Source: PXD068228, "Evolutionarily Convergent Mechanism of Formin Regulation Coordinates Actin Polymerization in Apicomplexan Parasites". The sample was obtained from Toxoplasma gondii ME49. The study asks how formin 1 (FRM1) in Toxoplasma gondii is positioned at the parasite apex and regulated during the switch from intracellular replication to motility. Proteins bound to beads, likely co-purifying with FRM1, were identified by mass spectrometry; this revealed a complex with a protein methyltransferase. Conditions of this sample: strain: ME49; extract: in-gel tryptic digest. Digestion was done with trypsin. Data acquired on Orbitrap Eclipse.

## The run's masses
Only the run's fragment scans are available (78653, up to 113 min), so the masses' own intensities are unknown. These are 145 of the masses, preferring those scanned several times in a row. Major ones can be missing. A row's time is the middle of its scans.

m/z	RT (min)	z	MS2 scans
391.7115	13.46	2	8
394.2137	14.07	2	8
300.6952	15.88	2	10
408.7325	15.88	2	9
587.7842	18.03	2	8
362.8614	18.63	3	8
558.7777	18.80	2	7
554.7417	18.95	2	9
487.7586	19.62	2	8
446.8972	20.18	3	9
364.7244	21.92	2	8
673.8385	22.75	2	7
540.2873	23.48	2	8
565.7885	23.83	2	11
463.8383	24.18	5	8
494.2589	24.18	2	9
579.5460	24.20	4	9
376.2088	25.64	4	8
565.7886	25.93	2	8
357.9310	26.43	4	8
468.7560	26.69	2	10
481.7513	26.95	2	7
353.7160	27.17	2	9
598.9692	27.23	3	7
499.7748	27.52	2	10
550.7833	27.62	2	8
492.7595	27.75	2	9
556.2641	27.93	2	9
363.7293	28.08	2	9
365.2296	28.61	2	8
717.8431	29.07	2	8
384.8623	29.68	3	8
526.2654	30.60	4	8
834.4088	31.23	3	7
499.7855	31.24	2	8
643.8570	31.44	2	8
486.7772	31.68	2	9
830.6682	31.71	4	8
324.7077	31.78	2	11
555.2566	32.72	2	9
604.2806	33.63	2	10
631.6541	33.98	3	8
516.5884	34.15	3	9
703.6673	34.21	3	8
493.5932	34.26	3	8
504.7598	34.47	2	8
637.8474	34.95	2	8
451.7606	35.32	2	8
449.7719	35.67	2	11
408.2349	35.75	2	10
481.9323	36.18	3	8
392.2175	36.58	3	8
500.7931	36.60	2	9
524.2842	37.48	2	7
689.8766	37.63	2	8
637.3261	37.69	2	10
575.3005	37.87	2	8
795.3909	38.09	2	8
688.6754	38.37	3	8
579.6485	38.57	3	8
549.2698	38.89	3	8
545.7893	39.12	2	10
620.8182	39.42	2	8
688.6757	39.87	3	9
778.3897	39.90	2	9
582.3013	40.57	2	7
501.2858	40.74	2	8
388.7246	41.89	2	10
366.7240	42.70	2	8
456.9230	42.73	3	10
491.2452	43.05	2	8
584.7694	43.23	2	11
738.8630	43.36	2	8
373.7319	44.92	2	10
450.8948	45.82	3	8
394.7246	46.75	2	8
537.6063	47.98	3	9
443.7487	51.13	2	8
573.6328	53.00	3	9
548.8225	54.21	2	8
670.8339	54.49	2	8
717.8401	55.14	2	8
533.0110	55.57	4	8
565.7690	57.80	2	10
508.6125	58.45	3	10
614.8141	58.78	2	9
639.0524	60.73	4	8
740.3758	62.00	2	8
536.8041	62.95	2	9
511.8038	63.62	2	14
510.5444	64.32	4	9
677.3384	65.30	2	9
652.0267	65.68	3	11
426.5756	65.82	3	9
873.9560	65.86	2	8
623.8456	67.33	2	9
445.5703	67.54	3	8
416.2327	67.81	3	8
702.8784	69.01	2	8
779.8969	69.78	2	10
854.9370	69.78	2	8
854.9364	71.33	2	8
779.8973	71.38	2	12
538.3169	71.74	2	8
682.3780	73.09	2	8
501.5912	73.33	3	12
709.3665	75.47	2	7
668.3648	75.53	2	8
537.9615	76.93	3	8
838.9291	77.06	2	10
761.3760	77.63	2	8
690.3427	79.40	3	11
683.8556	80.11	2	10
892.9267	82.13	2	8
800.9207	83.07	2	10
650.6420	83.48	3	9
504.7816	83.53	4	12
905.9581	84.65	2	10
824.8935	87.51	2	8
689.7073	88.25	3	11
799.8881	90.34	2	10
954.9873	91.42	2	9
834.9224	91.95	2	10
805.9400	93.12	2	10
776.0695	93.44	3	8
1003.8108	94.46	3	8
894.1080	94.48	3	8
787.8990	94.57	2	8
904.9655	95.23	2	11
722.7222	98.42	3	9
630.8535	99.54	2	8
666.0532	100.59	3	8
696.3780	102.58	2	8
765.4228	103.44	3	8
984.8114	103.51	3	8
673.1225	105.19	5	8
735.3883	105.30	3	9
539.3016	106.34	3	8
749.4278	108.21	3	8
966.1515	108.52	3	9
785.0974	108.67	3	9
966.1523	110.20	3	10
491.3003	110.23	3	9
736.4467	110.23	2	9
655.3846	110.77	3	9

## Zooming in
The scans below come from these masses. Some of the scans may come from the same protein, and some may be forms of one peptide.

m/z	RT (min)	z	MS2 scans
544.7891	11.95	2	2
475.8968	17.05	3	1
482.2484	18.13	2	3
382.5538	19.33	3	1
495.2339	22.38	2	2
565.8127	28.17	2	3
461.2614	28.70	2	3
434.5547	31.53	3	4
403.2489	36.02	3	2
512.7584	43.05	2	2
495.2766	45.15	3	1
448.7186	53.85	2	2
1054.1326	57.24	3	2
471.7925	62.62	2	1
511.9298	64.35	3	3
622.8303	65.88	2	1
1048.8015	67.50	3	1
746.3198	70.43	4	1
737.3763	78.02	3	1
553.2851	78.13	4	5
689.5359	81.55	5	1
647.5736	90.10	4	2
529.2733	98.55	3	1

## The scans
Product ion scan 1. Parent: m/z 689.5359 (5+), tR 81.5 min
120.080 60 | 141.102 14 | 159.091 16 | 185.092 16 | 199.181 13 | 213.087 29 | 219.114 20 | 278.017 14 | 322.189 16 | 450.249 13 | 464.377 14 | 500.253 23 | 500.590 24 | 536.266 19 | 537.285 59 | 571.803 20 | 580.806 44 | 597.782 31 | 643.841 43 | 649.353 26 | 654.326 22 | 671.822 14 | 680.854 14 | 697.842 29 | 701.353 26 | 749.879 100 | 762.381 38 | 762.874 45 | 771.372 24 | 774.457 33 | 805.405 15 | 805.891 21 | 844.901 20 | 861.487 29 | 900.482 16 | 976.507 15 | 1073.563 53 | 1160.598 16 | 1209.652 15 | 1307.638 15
Assignment: VDTFLSGHEHALSFFQEPDANTTHIISGTGSK
Est. probability: 0.90
Alternative assignments: none close
Peak labels:
- imm(F), 120.080
- internal PD-CO, 185.092
- internal PD, 213.087
- internal HAL, 322.189
- y9 2+, 450.249
- y15 3+, 500.253
- y15 3+ M+1, 500.590
- y6, 536.266
- b11 2+, 597.782
- y13 2+, 643.841
- y7, 649.353
- b12 2+, 654.326
- b13 2+, 697.842
- y14 2+, 701.353
- y15 2+, 749.879
- b14-H2O 2+, 762.381
- b14 2+, 771.372
- y16-H2O 2+, 805.405
- y16-NH3 2+, 805.891
- b15 2+, 844.901
- b12, 1307.638

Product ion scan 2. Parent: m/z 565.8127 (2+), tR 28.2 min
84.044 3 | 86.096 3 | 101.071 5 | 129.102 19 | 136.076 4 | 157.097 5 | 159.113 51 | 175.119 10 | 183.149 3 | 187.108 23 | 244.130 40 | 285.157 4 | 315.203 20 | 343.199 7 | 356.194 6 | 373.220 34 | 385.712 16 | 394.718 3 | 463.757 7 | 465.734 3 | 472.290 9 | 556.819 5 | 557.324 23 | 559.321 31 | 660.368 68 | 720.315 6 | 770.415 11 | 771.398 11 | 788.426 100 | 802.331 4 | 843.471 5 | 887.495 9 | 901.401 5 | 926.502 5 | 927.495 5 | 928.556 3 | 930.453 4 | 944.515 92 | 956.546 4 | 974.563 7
Assignment: SVGVQTSVPTR
Est. probability: 0.99
Alternative assignments: none close
Peak labels:
- imm(Q-NH3), 84.044
- imm(Q), 101.071
- internal VG-CO, 129.102
- internal VG, 157.097
- a2, 159.113
- y1, 175.119
- b2, 187.108
- b3, 244.130
- internal GVQ, 285.157
- a4, 315.203
- b4, 343.199
- y3-NH3, 356.194
- y3, 373.220
- y7-H2O 2+, 385.712
- y7 2+, 394.718
- y9-H2O 2+, 463.757
- y4, 472.290
- y5, 559.321
- y6, 660.368
- y7-H2O, 770.415
- y7-NH3, 771.398
- y7, 788.426
- y8, 887.495
- y9-H2O, 926.502
- y9-NH3, 927.495
- y9, 944.515

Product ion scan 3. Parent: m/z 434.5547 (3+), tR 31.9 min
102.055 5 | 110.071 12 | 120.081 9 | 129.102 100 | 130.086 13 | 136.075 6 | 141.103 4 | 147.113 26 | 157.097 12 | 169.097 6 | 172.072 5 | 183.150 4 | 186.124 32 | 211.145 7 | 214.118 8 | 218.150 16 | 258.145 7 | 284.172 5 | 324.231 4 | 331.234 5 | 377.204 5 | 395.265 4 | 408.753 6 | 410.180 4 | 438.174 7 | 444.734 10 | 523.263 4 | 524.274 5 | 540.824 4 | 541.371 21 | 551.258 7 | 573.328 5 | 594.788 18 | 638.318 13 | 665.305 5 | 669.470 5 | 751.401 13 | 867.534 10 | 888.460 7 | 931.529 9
Assignment: LGNEHLNFTEK
Est. probability: 0.99
Alternative assignments: none close
Peak labels:
- imm(E), 102.055
- imm(H), 110.071
- imm(F), 120.081
- y1-H2O, 129.102
- y1-NH3, 130.086
- y1, 147.113
- y2-H2O, 258.145
- y3, 377.204
- internal GNEH, 438.174
- y7 2+, 444.734
- a5, 523.263
- y4, 524.274
- b5, 551.258
- y10 2+, 594.788
- y5, 638.318
- y6, 751.401
- y7, 888.460

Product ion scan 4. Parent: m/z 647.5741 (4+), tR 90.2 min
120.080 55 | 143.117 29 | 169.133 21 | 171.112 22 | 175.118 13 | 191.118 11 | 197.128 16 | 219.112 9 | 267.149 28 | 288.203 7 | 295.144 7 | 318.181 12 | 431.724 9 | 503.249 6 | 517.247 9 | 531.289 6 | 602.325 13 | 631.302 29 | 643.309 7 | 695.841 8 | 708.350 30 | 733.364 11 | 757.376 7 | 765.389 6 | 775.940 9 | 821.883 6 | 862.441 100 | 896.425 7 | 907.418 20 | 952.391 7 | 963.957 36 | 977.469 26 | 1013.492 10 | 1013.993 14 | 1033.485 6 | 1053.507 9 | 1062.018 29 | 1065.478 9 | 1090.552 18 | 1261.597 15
Assignment: VAFFPVLGNHDYHLDPYAQIDR
Est. probability: 0.99
Alternative assignments: none close
Peak labels:
- imm(F), 120.080
- a2, 143.117
- internal PV-CO, 169.133
- b2, 171.112
- y1, 175.118
- internal AF-CO, 191.118
- internal PV, 197.128
- internal AF, 219.112
- internal FF-CO, 267.149
- internal FF, 295.144
- b3, 318.181
- y7 2+, 431.724
- y4, 531.289
- y5, 602.325
- y11 2+, 695.841
- y18 3+, 708.350
- y19 3+, 757.376
- y6, 765.389
- y13 2+, 821.883
- y7, 862.441
- y15 2+, 907.418
- y16 2+, 963.957
- y8, 977.469
- y17 2+, 1013.492
- y17 2+ M+1, 1013.993
- y18-NH3 2+, 1053.507
- y18 2+, 1062.018
- y9, 1090.552

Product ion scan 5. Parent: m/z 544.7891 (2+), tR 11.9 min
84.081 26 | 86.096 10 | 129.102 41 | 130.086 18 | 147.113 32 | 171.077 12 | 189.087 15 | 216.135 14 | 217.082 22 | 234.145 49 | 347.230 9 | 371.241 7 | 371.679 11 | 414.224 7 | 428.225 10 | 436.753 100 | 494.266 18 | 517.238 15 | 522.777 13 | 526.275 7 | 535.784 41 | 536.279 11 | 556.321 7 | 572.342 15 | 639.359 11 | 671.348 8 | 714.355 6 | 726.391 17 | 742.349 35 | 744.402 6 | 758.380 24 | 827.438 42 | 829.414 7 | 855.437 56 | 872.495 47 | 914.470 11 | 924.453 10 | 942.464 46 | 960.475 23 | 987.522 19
Assignment: TDGSRPQLSK
Est. probability: 0.99
Alternative assignments: none close
Peak labels:
- imm(K-NH3), 84.081
- imm(L/I), 86.096
- y1-H2O, 129.102
- y1-NH3, 130.086
- y1, 147.113
- a2, 189.087
- y2-H2O, 216.135
- b2, 217.082
- y2, 234.145
- y3, 347.230
- b7 2+, 371.679
- b8 2+, 428.225
- y8 2+, 436.753
- y9 2+, 494.266
- b5, 517.238
- parent-H2O 2+, 535.784
- parent-NH3 2+, 536.279
- y5, 572.342
- a7, 714.355
- b7, 742.349
- a8, 827.438
- b8, 855.437
- y8, 872.495
- a9, 914.470
- b9-H2O, 924.453
- b9, 942.464
- y9, 987.522

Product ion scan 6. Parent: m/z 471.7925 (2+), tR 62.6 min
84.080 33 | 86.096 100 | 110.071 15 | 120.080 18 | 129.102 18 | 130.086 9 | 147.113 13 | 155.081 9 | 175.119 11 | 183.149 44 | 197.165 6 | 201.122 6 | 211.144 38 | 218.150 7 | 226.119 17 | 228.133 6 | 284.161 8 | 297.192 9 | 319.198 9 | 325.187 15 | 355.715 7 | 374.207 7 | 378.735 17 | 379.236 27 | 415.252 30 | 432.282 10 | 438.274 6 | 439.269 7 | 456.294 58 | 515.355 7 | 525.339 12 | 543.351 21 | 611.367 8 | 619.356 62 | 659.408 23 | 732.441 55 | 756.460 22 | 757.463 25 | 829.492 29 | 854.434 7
Assignment: IPLYPAIR
Est. probability: 0.99
Alternative assignments: none close
Peak labels:
- imm(L/I), 86.096
- y1, 175.119
- a2, 183.149
- b2, 211.144
- internal PLY, 374.207
- y7 2+, 415.252
- y4-NH3, 439.269
- y4, 456.294
- y5, 619.356
- y6, 732.441
- y7, 829.492

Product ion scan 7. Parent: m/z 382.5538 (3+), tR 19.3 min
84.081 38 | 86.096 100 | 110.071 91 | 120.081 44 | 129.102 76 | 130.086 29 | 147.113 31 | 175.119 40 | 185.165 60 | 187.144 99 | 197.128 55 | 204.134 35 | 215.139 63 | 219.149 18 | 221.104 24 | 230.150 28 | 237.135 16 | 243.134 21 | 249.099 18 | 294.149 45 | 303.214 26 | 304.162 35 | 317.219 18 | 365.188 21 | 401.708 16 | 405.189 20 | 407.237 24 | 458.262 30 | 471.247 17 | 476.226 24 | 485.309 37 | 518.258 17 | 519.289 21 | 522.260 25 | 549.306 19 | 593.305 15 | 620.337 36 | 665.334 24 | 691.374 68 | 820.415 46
Assignment: LVLEATSEKR
Est. probability: 0.85
Alternative assignments: none close
Peak labels:
- imm(K-NH3), 84.081
- imm(L/I), 86.096
- y1, 175.119
- a2, 185.165
- y2, 303.214
- y7-H2O 2+, 401.708
- y4, 519.289
- y5, 620.337
- y6, 691.374
- y7, 820.415

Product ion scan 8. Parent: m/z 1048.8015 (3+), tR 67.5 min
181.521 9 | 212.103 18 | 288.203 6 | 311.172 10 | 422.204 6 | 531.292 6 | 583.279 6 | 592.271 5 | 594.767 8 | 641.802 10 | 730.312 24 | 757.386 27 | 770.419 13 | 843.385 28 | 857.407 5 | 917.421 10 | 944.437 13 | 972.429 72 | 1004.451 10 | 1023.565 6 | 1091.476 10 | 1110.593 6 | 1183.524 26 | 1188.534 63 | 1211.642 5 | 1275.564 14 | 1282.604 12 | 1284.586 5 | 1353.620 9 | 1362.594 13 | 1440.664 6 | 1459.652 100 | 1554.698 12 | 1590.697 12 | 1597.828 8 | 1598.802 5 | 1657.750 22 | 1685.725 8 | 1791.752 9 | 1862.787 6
Assignment: DAREEEIEPNVASNMPSSPSSC[Carbamidomethyl]PENELR
Est. probability: 0.99
Alternative assignments: none close
Peak labels:
- internal PN, 212.103
- y2, 288.203
- internal PNV, 311.172
- b7 2+, 422.204
- y4, 531.292
- b10 2+, 592.271
- y10 2+, 594.767
- b11 2+, 641.802
- b6, 730.312
- y6, 757.386
- b7, 843.385
- y7, 917.421
- a8, 944.437
- b8, 972.429
- y8, 1004.451
- y9, 1091.476
- b10, 1183.524
- y10, 1188.534
- y11, 1275.564
- b11, 1282.604
- b12, 1353.620
- y12, 1362.594
- b13, 1440.664
- y13, 1459.652
- b14, 1554.698
- y14, 1590.697
- a15, 1657.750
- b15, 1685.725
- y16, 1791.752
- y17, 1862.787

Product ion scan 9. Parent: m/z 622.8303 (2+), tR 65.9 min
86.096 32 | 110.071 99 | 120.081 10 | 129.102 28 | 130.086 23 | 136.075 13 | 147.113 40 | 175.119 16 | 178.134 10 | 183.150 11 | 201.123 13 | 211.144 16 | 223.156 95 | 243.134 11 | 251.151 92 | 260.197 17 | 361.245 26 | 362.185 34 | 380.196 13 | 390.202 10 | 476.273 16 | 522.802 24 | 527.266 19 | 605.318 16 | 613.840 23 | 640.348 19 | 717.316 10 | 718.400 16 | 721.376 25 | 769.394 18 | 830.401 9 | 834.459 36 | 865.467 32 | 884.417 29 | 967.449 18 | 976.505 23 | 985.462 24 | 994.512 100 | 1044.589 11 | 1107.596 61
Assignment: HLEFLEDTLK
Est. probability: 0.99
Alternative assignments: none close
Peak labels:
- imm(L/I), 86.096
- imm(H), 110.071
- imm(F), 120.081
- y1-H2O, 129.102
- y1-NH3, 130.086
- y1, 147.113
- a2, 223.156
- internal LE, 243.134
- b2, 251.151
- y2, 260.197
- y3, 361.245
- b3-H2O, 362.185
- b3, 380.196
- internal LEF, 390.202
- y4, 476.273
- b4, 527.266
- y5, 605.318
- b5, 640.348
- y6, 718.400
- b6, 769.394
- y7, 865.467
- b7, 884.417
- b8-H2O, 967.449
- y8-H2O, 976.505
- b8, 985.462
- y8, 994.512
- y9, 1107.596

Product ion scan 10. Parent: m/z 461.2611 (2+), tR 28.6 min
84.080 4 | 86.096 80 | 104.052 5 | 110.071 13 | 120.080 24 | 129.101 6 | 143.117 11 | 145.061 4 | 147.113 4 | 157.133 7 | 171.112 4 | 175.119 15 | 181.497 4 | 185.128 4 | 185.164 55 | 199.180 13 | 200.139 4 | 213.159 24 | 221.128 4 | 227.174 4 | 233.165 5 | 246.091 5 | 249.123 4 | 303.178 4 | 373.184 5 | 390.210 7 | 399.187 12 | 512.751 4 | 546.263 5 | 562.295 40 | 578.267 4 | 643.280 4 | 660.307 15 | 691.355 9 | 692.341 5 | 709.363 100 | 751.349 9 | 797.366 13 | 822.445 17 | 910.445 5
Assignment: VLFTASQR
Est. probability: 0.99
Alternative assignments: none close
Peak labels:
- imm(L/I), 86.096
- imm(F), 120.080
- y1, 175.119
- a2, 185.164
- b2, 213.159
- internal FT-CO, 221.128
- internal FT, 249.123
- y2, 303.178
- y3-NH3, 373.184
- y3, 390.210
- y5, 562.295
- y6-H2O, 691.355
- y6-NH3, 692.341
- y6, 709.363
- y7, 822.445

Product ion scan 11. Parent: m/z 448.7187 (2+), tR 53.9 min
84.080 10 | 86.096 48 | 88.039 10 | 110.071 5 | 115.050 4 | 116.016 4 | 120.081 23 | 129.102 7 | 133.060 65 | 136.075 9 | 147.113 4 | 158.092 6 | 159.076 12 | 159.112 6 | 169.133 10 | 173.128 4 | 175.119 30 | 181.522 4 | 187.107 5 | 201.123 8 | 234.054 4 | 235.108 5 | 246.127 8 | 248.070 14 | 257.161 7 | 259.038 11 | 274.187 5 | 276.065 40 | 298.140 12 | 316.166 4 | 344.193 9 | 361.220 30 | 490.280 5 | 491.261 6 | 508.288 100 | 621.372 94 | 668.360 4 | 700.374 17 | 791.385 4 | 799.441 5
Assignment: DC[Carbamidomethyl]LFSVR
Est. probability: 0.99
Alternative assignments: none close
Peak labels:
- imm(L/I), 86.096
- a1, 88.039
- imm(F), 120.081
- y1-NH3, 158.092
- internal SV-CO, 159.112
- y1, 175.119
- internal SV, 187.107
- internal FS, 235.108
- a2, 248.070
- y2-NH3, 257.161
- y2, 274.187
- b2, 276.065
- y3-NH3, 344.193
- y3, 361.220
- y4-H2O, 490.280
- y4-NH3, 491.261
- y4, 508.288
- y5, 621.372

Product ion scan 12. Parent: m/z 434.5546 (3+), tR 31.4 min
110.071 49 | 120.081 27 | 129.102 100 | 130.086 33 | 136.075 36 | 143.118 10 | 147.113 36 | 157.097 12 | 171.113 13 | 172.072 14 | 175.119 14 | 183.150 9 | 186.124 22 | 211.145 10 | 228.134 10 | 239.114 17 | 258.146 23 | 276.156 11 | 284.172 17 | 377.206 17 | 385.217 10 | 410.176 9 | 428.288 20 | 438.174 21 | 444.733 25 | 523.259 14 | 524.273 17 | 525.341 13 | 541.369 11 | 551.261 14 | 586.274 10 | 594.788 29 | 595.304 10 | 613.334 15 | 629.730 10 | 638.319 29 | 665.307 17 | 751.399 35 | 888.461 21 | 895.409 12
The same precursor as scan 3 and at about the same time. Recurring here: scan 3's y1, y3, y4, y5, y6, y7, y7 2+ and y10 2+.
Assignment: LGNEHLNFTEK
Est. probability: 0.99
Alternative assignments: none close
Peak labels:
- imm(H), 110.071
- imm(F), 120.081
- y1-H2O, 129.102
- y1-NH3, 130.086
- a2, 143.118
- y1, 147.113
- b2, 171.113
- internal GN, 172.072
- internal LN, 228.134
- y2-H2O, 258.146
- y2, 276.156
- y3, 377.206
- internal GNEH, 438.174
- y7 2+, 444.733
- y4, 524.273
- b5, 551.261
- y10-NH3 2+, 586.274
- y10 2+, 594.788
- y5, 638.319
- y6, 751.399
- y7, 888.461

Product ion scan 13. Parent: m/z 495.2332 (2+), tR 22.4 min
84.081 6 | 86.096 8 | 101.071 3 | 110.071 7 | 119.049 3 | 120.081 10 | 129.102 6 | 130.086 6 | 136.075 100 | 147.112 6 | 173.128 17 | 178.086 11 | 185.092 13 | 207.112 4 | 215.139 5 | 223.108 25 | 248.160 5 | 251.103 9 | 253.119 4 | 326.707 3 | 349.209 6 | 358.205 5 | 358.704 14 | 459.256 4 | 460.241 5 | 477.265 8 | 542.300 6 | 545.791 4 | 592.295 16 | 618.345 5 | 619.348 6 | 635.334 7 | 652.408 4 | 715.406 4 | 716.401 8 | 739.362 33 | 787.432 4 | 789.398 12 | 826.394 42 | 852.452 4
Assignment: YSFDQTTK
Est. probability: 0.99
Alternative assignments: none close
Peak labels:
- imm(K-NH3), 84.081
- imm(Q), 101.071
- imm(F), 120.081
- y1-H2O, 129.102
- y1-NH3, 130.086
- imm(Y), 136.075
- y1, 147.112
- a2, 223.108
- y2, 248.160
- b2, 251.103
- y3, 349.209
- y4-H2O, 459.256
- y4-NH3, 460.241
- y4, 477.265
- y5, 592.295
- y6, 739.362
- y7, 826.394

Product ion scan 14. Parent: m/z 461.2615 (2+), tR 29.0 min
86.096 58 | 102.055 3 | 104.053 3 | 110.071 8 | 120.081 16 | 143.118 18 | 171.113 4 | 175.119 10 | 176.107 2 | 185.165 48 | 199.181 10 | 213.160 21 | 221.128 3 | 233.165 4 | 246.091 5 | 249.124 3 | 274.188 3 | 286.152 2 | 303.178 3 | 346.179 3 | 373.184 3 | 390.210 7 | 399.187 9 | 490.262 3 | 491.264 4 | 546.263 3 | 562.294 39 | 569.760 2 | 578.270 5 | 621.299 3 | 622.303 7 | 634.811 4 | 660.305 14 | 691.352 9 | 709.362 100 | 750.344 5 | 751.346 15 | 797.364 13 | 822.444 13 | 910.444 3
The same precursor as scan 10 and at about the same time. Recurring here: that scan's b2, y1, y2, y3, y5, y6 and y7.
Assignment: VLFTASQR
Est. probability: 0.99
Alternative assignments: none close
Peak labels:
- imm(L/I), 86.096
- imm(F), 120.081
- y1, 175.119
- a2, 185.165
- b2, 213.160
- internal FT-CO, 221.128
- internal FT, 249.124
- y2-NH3, 286.152
- y2, 303.178
- y6-H2O 2+, 346.179
- y3-NH3, 373.184
- y3, 390.210
- y5, 562.294
- y6-H2O, 691.352
- y6, 709.362
- y7, 822.444

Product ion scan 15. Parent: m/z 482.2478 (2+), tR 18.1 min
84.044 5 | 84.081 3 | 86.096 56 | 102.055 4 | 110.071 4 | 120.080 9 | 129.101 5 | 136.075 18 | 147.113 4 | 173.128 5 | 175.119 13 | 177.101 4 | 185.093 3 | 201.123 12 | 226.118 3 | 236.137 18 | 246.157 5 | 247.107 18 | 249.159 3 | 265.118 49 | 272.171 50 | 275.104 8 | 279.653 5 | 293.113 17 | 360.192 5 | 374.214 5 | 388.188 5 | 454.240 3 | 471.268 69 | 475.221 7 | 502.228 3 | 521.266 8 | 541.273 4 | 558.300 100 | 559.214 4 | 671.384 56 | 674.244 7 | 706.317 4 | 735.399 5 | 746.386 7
Assignment: EYISPQAR
Est. probability: 0.99
Alternative assignments: none close
Peak labels:
- imm(E-H2O), 84.044
- imm(L/I), 86.096
- a1, 102.055
- imm(Y), 136.075
- internal IS-CO, 173.128
- y1, 175.119
- internal SP, 185.093
- internal IS, 201.123
- internal PQ, 226.118
- y4 2+, 236.137
- y2, 246.157
- a2, 265.118
- b2-H2O, 275.104
- y5 2+, 279.653
- b2, 293.113
- y3, 374.214
- b3-H2O, 388.188
- y4-NH3, 454.240
- y4, 471.268
- b4-H2O, 475.221
- y5-NH3, 541.273
- y5, 558.300
- y6, 671.384

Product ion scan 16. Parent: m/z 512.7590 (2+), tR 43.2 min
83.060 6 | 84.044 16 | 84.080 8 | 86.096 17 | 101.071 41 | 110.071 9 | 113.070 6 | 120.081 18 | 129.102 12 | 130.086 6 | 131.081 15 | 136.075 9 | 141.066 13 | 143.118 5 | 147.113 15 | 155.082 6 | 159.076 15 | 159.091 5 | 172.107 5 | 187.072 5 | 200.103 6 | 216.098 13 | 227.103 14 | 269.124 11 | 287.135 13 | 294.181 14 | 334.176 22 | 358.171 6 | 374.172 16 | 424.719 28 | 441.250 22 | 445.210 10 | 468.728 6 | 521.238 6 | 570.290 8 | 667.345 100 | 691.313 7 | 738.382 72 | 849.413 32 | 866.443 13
Assignment: ASQAPEFFK
Est. probability: 0.99
Alternative assignments: none close
Peak labels:
- imm(E-H2O), 84.044
- imm(K-NH3), 84.080
- imm(Q), 101.071
- imm(F), 120.081
- y1-H2O, 129.102
- y1-NH3, 130.086
- a2, 131.081
- b2-H2O, 141.066
- y1, 147.113
- b2, 159.076
- internal QA-CO, 172.107
- internal QA, 200.103
- internal SQ, 216.098
- internal PE, 227.103
- b3-H2O, 269.124
- b3, 287.135
- y2, 294.181
- y5 2+, 334.176
- b4, 358.171
- internal PEF, 374.172
- y7-H2O 2+, 424.719
- y3, 441.250
- internal APEF, 445.210
- y8-NH3 2+, 468.728
- internal PEFF, 521.238
- y4, 570.290
- y5, 667.345
- y6, 738.382
- y7-NH3, 849.413
- y7, 866.443

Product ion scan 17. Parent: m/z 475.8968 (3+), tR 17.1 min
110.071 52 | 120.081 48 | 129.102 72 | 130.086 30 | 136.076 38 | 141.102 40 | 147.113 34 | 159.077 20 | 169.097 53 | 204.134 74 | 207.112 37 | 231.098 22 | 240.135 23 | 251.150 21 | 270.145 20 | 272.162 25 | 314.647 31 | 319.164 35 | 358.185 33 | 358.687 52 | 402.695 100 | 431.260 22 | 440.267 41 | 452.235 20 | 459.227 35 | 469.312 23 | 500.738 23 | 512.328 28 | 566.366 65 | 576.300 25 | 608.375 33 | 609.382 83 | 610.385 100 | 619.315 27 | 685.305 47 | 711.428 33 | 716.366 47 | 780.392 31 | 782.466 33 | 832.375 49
Assignment: EELHHGFVSADGK
Est. probability: 0.99
Alternative assignments: none close
Peak labels:
- imm(H), 110.071
- imm(F), 120.081
- y1-H2O, 129.102
- y1-NH3, 130.086
- y1, 147.113
- y2, 204.134
- a2, 231.098
- b5-H2O 2+, 314.647
- y3, 319.164
- y9 2+, 459.227
- y6, 576.300
- b6-H2O, 685.305
- y8, 780.392
- b7-H2O, 832.375

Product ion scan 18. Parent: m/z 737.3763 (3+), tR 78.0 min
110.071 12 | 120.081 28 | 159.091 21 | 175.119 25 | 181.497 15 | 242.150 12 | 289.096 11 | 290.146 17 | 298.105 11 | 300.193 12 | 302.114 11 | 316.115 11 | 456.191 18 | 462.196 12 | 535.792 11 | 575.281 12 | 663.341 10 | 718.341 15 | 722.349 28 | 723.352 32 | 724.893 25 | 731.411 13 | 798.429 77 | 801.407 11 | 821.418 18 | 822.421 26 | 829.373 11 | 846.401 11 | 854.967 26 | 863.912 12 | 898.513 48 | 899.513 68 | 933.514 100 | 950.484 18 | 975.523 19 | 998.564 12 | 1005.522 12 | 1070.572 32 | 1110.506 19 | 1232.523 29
Assignment: EADWIFIAGHHPVVNYSVR
Est. probability: 0.90
Alternative assignments: none close
Peak labels:
- imm(H), 110.071
- imm(F), 120.081
- imm(W), 159.091
- y1, 175.119
- internal IAG, 242.150
- b3-H2O, 298.105
- internal DW, 302.114
- b3, 316.115
- y9 2+, 535.792
- y13 2+, 724.893
- y14 2+, 798.429
- y15 2+, 854.967
- y8, 933.514
- y17 2+, 1005.522
- y9, 1070.572
Apparently also in the isolation window: ESFC[Carbamidomethyl]QVFLGDDR (2+), giving y2 290.146, y4 462.196, y5 575.281, y6 722.349, y7 821.418

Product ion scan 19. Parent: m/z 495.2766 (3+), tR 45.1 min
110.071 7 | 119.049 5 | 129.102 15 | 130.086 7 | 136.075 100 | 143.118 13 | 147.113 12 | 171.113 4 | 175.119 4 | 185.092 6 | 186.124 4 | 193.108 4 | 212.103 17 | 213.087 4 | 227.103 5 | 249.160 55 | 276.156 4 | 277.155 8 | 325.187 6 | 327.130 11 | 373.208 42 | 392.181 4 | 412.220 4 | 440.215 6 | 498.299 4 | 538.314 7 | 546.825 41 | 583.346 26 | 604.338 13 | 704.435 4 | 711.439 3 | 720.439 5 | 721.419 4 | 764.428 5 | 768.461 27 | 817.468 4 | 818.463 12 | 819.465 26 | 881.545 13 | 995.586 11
Assignment: YIDPNLGKPLPEK
Est. probability: 0.99
Alternative assignments: none close
Peak labels:
- y1-H2O, 129.102
- y1-NH3, 130.086
- imm(Y), 136.075
- internal LG-CO, 143.118
- y1, 147.113
- internal LG, 171.113
- internal DP-CO, 185.092
- internal GK, 186.124
- internal PN, 212.103
- internal DP, 213.087
- internal PE, 227.103
- a2, 249.160
- y2, 276.156
- b2, 277.155
- internal PNL, 325.187
- internal DPN, 327.130
- y3, 373.208
- b3, 392.181
- internal IDPN, 440.215
- y9 2+, 498.299
- y10-NH3 2+, 538.314
- y10 2+, 546.825
- y5, 583.346
- y11 2+, 604.338
- y6, 711.439
- y7, 768.461
- y8, 881.545
- y9, 995.586

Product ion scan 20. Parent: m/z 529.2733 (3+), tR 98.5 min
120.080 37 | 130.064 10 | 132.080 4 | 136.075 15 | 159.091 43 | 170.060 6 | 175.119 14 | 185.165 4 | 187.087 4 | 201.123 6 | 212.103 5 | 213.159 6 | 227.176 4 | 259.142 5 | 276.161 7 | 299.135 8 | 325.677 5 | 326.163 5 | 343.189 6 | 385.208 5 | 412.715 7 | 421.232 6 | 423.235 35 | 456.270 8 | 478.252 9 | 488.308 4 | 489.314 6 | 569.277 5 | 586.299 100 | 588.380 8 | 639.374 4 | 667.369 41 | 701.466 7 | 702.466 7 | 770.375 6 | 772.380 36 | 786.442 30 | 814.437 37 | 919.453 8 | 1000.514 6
Assignment: WRLPNFWYFTR
Est. probability: 0.99
Alternative assignments: none close
Peak labels:
- imm(F), 120.080
- imm(Y), 136.075
- imm(W), 159.091
- y1, 175.119
- internal PN, 212.103
- y2-NH3, 259.142
- b5-NH3 2+, 325.677
- b2-NH3, 326.163
- b2, 343.189
- y3, 423.235
- b3, 456.270
- y4-NH3, 569.277
- y4, 586.299
- a5, 639.374
- b5, 667.369
- y5, 772.380
- a6, 786.442
- b6, 814.437
- y6, 919.453
- b7, 1000.514

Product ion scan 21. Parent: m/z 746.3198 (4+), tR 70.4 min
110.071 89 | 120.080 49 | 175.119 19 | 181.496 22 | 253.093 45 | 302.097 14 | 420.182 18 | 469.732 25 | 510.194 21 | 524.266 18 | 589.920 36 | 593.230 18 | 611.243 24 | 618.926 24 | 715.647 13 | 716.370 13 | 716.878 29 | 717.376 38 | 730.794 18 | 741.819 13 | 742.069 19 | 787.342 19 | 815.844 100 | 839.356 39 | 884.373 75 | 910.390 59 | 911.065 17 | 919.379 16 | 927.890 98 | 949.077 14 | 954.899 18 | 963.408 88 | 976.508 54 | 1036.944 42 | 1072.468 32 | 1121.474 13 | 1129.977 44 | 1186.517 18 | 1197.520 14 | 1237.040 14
Assignment: HDEGATLDAFASHGLC[Carbamidomethyl]C[Carbamidomethyl]SDREEAFMR
Est. probability: 0.99
Alternative assignments: none close
Peak labels:
- imm(H), 110.071
- imm(F), 120.080
- y1, 175.119
- b2, 253.093
- internal DEG, 302.097
- b8 2+, 420.182
- y7 2+, 469.732
- b5, 510.194
- y4, 524.266
- y14 3+, 589.920
- b6-H2O, 593.230
- b6, 611.243
- y15 3+, 618.926
- y11 2+, 730.794
- parent-H2O 4+, 741.819
- parent-NH3 4+, 742.069
- y12 2+, 787.342
- y13 2+, 815.844
- b8, 839.356
- y14 2+, 884.373
- b9, 910.390
- y15-NH3 2+, 919.379
- y15 2+, 927.890
- y25 3+, 949.077
- y16-NH3 2+, 954.899
- y16 2+, 963.408
- y17 2+, 1036.944
- y18 2+, 1072.468
- y19-NH3 2+, 1121.474
- y19 2+, 1129.977
- y20 2+, 1186.517
- b12-H2O, 1197.520
- y21 2+, 1237.040

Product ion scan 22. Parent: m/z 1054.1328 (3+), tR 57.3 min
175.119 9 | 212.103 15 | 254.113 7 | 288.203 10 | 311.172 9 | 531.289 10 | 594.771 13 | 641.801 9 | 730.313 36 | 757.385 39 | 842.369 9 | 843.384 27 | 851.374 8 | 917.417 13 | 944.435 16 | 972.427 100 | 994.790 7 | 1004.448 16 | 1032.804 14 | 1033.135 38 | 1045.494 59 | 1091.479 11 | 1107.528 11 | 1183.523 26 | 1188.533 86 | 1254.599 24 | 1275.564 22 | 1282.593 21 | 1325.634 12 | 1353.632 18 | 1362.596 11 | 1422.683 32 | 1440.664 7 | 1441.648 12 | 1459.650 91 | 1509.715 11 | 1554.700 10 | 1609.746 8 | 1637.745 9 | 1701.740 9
Against scan 8, the neutral mass is about 15.99 Da heavier. The peaks in common include that scan's y7, y8, y9, y10, y10 2+, y11, y12 and y13. Moved by the same mass: scan 8's b15 to 1701.740.
Assignment: DAREEEIEPNVASNM[Oxidation]PSSPSSC[Carbamidomethyl]PENELR
Est. probability: 0.99
Alternative assignments: none close
Peak labels:
- y1, 175.119
- internal PN, 212.103
- y2, 288.203
- internal PNV, 311.172
- y4, 531.289
- y10 2+, 594.771
- b11 2+, 641.801
- y6, 757.385
- b15-H2O 2+, 842.369
- b7, 843.384
- b15 2+, 851.374
- y7, 917.417
- a8, 944.435
- b8, 972.427
- y8, 1004.448
- parent-CH4SO 3+, 1032.804
- parent-CH4SO 3+ M+1, 1033.135
- y9, 1091.479
- b10, 1183.523
- y10, 1188.533
- a11, 1254.599
- y11, 1275.564
- b11, 1282.593
- a12, 1325.634
- b12, 1353.632
- y12, 1362.596
- b13, 1440.664
- y13-H2O, 1441.648
- y13, 1459.650
- b14, 1554.700
- b15-CH4SO, 1637.745
- b15, 1701.740

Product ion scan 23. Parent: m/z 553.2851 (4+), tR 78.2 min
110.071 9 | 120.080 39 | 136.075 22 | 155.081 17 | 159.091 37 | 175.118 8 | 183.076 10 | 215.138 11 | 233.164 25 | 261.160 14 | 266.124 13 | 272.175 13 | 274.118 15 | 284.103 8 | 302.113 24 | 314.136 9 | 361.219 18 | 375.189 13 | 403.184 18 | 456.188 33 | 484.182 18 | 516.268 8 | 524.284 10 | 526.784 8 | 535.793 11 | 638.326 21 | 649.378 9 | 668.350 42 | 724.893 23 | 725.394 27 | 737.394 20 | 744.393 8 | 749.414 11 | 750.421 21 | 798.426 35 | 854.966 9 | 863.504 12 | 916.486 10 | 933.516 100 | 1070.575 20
The same neutral mass as scan 18, in a different charge state and at about the same time. The peaks in common include scan 18's y1, y8, y9, y9 2+, y13 2+, y14 2+ and y15 2+.
Assignment: EADWIFIAGHHPVVNYSVR
Est. probability: 0.99
Alternative assignments: none close
Peak labels:
- imm(H), 110.071
- imm(F), 120.080
- imm(Y), 136.075
- imm(W), 159.091
- y1, 175.118
- b2-H2O, 183.076
- internal IF-CO, 233.164
- internal IF, 261.160
- internal AGH, 266.124
- internal DW-CO, 274.118
- internal DW, 302.113
- y3, 361.219
- internal AGHH, 403.184
- b4-H2O, 484.182
- y4, 524.284
- y9-H2O 2+, 526.784
- y9 2+, 535.793
- y5, 638.326
- y12 2+, 668.350
- y13 2+, 724.893
- y13 2+ M+1, 725.394
- y6, 737.394
- y14 2+, 798.426
- y15 2+, 854.966
- y8-NH3, 916.486
- y8, 933.516
- y9, 1070.575

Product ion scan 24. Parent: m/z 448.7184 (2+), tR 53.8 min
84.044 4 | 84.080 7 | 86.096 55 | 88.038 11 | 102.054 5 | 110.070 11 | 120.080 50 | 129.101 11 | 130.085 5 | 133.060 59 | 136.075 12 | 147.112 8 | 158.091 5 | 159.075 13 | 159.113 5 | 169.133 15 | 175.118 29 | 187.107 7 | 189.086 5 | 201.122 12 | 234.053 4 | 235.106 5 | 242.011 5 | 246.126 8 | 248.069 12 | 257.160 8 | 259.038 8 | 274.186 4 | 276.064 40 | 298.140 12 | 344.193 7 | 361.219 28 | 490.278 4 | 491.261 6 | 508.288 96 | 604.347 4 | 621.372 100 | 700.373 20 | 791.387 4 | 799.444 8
The same precursor as scan 11 and at about the same time. Shared peaks include that scan's b2, y1, y2, y3, y4 and y5.
Assignment: DC[Carbamidomethyl]LFSVR
Est. probability: 0.99
Alternative assignments: none close
Peak labels:
- imm(L/I), 86.096
- a1, 88.038
- imm(F), 120.080
- y1-NH3, 158.091
- internal SV-CO, 159.113
- y1, 175.118
- internal SV, 187.107
- internal FS, 235.106
- a2, 248.069
- y2-NH3, 257.160
- y2, 274.186
- b2, 276.064
- y3-NH3, 344.193
- y3, 361.219
- y4-H2O, 490.278
- y4-NH3, 491.261
- y4, 508.288
- y5-NH3, 604.347
- y5, 621.372

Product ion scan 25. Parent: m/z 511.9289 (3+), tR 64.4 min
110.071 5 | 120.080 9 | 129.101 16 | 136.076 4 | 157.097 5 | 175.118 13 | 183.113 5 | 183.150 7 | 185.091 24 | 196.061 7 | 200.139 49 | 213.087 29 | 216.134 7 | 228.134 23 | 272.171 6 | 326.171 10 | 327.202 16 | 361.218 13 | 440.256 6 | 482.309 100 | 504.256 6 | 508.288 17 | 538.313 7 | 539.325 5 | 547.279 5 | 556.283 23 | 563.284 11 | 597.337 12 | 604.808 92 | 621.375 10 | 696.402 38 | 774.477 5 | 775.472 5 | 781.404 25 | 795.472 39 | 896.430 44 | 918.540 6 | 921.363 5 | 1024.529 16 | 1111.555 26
Relative to scan 11, the neutral mass is about 637.34 Da heavier. Shared peaks include that scan's y1, y3, y4 and y5.
Assignment: DPIPSKDC[Carbamidomethyl]LFSVR
Est. probability: 0.99
Alternative assignments: none close
Peak labels:
- imm(F), 120.080
- y1, 175.118
- a2, 185.091
- b2, 213.087
- internal SK, 216.134
- b3, 326.171
- y3, 361.218
- y8-NH3 2+, 504.256
- y4, 508.288
- y9-H2O 2+, 547.279
- y9 2+, 556.283
- y10 2+, 604.808
- y5, 621.375
- y6, 781.404
- y7, 896.430
- y8, 1024.529
- y9, 1111.555

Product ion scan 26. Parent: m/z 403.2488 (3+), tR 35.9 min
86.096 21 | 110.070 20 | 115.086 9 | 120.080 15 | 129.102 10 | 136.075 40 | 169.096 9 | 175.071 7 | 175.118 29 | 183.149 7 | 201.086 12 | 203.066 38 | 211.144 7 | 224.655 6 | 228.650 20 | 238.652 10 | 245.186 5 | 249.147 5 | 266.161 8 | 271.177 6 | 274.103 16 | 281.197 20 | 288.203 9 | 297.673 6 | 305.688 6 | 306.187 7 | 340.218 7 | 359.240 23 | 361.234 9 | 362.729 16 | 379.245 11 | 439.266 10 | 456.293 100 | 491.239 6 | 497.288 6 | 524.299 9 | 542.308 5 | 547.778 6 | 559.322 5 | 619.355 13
Relative to scan 6, this peptide measures about 265.15 Da heavier. Shared peaks include scan 6's y1, y4 and y5.
Assignment: HKIPLYPAIR
Est. probability: 0.99
Alternative assignments: none close
Peak labels:
- imm(L/I), 86.096
- imm(H), 110.070
- imm(Y), 136.075
- internal PA, 169.096
- y1, 175.118
- internal IP-CO, 183.149
- internal IP, 211.144
- y4 2+, 228.650
- b4 2+, 238.652
- b2, 266.161
- y2-NH3, 271.177
- y2, 288.203
- y3, 359.240
- b3-H2O, 361.234
- b3, 379.245
- y4-NH3, 439.266
- y4, 456.293
- y5, 619.355

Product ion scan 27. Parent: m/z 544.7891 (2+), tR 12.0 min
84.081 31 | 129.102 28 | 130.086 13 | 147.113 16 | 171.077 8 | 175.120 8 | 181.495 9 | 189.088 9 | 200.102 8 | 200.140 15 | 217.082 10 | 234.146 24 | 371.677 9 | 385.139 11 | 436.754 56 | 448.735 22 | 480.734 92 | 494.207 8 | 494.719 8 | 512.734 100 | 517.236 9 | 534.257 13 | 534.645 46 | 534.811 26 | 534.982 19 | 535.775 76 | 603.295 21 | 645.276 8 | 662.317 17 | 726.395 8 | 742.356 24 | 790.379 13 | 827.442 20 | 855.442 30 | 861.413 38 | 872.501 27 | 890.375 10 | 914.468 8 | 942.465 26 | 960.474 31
Same precursor as scan 5 and at about the same time. Shared peaks include that scan's b7, b7 2+, b8, b9, y1, y2, y8 and y8 2+.
Assignment: TDGSRPQLSK
Est. probability: 0.99
Alternative assignments: none close
Peak labels:
- imm(K-NH3), 84.081
- y1-H2O, 129.102
- y1-NH3, 130.086
- y1, 147.113
- a2, 189.088
- b2, 217.082
- y2, 234.146
- b7 2+, 371.677
- y8 2+, 436.754
- b5, 517.236
- parent-H2O 2+, 535.775
- b7, 742.356
- a8, 827.442
- b8, 855.442
- y8, 872.501
- a9, 914.468
- b9, 942.465

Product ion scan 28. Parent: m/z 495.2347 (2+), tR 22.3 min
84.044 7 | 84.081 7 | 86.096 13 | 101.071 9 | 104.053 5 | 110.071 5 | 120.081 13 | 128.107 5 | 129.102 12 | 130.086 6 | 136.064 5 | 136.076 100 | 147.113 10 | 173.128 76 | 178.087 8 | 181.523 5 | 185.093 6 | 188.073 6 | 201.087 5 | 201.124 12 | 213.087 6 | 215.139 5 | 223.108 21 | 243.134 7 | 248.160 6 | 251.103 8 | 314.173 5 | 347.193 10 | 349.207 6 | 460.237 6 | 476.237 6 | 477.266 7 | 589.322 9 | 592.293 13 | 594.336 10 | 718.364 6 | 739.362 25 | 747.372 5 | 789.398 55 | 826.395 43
The same precursor as scan 13 and at about the same time. The peaks in common include that scan's b2, y1, y2, y3, y4, y5, y6 and y7.
Assignment: YSFDQTTK
Est. probability: 0.99
Alternative assignments: none close
Peak labels:
- imm(Q-NH3), 84.044
- imm(K-NH3), 84.081
- imm(Q), 101.071
- imm(F), 120.081
- y1-H2O, 129.102
- y1-NH3, 130.086
- imm(Y), 136.076
- y1, 147.113
- a2, 223.108
- y2, 248.160
- b2, 251.103
- y3, 349.207
- y4-NH3, 460.237
- y4, 477.266
- y5, 592.293
- y6, 739.362
- y7, 826.395

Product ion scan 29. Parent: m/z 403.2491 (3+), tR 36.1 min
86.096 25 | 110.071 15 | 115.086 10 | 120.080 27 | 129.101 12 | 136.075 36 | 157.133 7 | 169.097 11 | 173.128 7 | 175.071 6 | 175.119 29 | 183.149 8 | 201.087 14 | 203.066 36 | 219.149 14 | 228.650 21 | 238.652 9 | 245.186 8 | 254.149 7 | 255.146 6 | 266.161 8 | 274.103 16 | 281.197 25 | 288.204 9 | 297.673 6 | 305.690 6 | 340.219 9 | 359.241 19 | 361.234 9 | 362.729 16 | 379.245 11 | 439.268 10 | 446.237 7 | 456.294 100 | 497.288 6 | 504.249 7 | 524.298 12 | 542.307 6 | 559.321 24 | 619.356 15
The same precursor as scan 26 and at about the same time. The peaks in common include scan 26's b3, b4 2+, y1, y2, y3, y4, y4 2+ and y5.
Assignment: HKIPLYPAIR
Est. probability: 0.99
Alternative assignments: none close
Peak labels:
- imm(L/I), 86.096
- imm(H), 110.071
- imm(Y), 136.075
- internal PA, 169.097
- y1, 175.119
- y4 2+, 228.650
- b4 2+, 238.652
- b2, 266.161
- y2, 288.204
- y3, 359.241
- b3-H2O, 361.234
- b3, 379.245
- y4-NH3, 439.268
- y4, 456.294
- y5, 619.356

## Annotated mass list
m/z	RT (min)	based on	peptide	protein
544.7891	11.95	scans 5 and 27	TDGSRPQLSK	Ser/Thr phosphatase family protein (S8GJY7)
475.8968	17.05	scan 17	EELHHGFVSADGK	Ser/Thr phosphatase family protein (S8GJY7)
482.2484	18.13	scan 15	EYISPQAR	Phosphatidyl serine synthase (S8F7P5)
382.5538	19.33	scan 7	LVLEATSEKR	Transmembrane protein (S8F907)
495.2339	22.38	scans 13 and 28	YSFDQTTK	Ser/Thr phosphatase family protein (S8GJY7)
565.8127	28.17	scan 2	SVGVQTSVPTR	Phosphatidyl serine synthase (S8F7P5)
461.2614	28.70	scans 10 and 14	VLFTASQR	Ser/Thr phosphatase family protein (S8GJY7)
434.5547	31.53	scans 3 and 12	LGNEHLNFTEK	Ser/Thr phosphatase family protein (S8GJY7)
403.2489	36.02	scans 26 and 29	HKIPLYPAIR	Ser/Thr phosphatase family protein (S8GJY7)
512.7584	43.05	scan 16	ASQAPEFFK	Phosphatidyl serine synthase (S8F7P5)
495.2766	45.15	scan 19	YIDPNLGKPLPEK	Phosphatidyl serine synthase (S8F7P5)
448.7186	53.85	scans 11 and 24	DC[Carbamidomethyl]LFSVR	Ser/Thr phosphatase family protein (S8GJY7)
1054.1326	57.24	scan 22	DAREEEIEPNVASNM[Oxidation]PSSPSSC[Carbamidomethyl]PENELR	Phosphatidyl serine synthase (S8F7P5)
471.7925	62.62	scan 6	IPLYPAIR	Ser/Thr phosphatase family protein (S8GJY7)
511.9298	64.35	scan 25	DPIPSKDC[Carbamidomethyl]LFSVR	Ser/Thr phosphatase family protein (S8GJY7)
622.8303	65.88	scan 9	HLEFLEDTLK	Ser/Thr phosphatase family protein (S8GJY7)
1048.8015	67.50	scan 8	DAREEEIEPNVASNMPSSPSSC[Carbamidomethyl]PENELR	Phosphatidyl serine synthase (S8F7P5)
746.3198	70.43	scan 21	HDEGATLDAFASHGLC[Carbamidomethyl]C[Carbamidomethyl]SDREEAFMR	Ser/Thr phosphatase family protein (S8GJY7)
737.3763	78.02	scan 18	EADWIFIAGHHPVVNYSVR	Ser/Thr phosphatase family protein (S8GJY7)
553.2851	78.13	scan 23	EADWIFIAGHHPVVNYSVR	Ser/Thr phosphatase family protein (S8GJY7)
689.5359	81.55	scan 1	VDTFLSGHEHALSFFQEPDANTTHIISGTGSK	Ser/Thr phosphatase family protein (S8GJY7)
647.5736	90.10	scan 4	VAFFPVLGNHDYHLDPYAQIDR	Ser/Thr phosphatase family protein (S8GJY7)
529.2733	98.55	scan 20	WRLPNFWYFTR	Ser/Thr phosphatase family protein (S8GJY7)

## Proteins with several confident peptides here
- Scans 1, 3, 4, 5, 6, 9, 10, 11, 12, 13, 14, 17, 18, 20, 21, 23, 24, 25, 26, 27, 28 and 29: 15 peptides of Ser/Thr phosphatase family protein (TGME49_297650, S8GJY7). These scans cover residues 116-141, 219-240, 244-254, 257-266, 286-293, 302-312, 383-392, 397-415, 435-466, 471-483, 495-515 and 531-540 of its 651 residues.
- Scans 2, 8, 15, 16, 19 and 22: 5 peptides of Phosphatidyl serine synthase (TGME49_261480, S8F7P5). These scans cover residues 320-347, 450-462 and 586-613 of its 823 residues.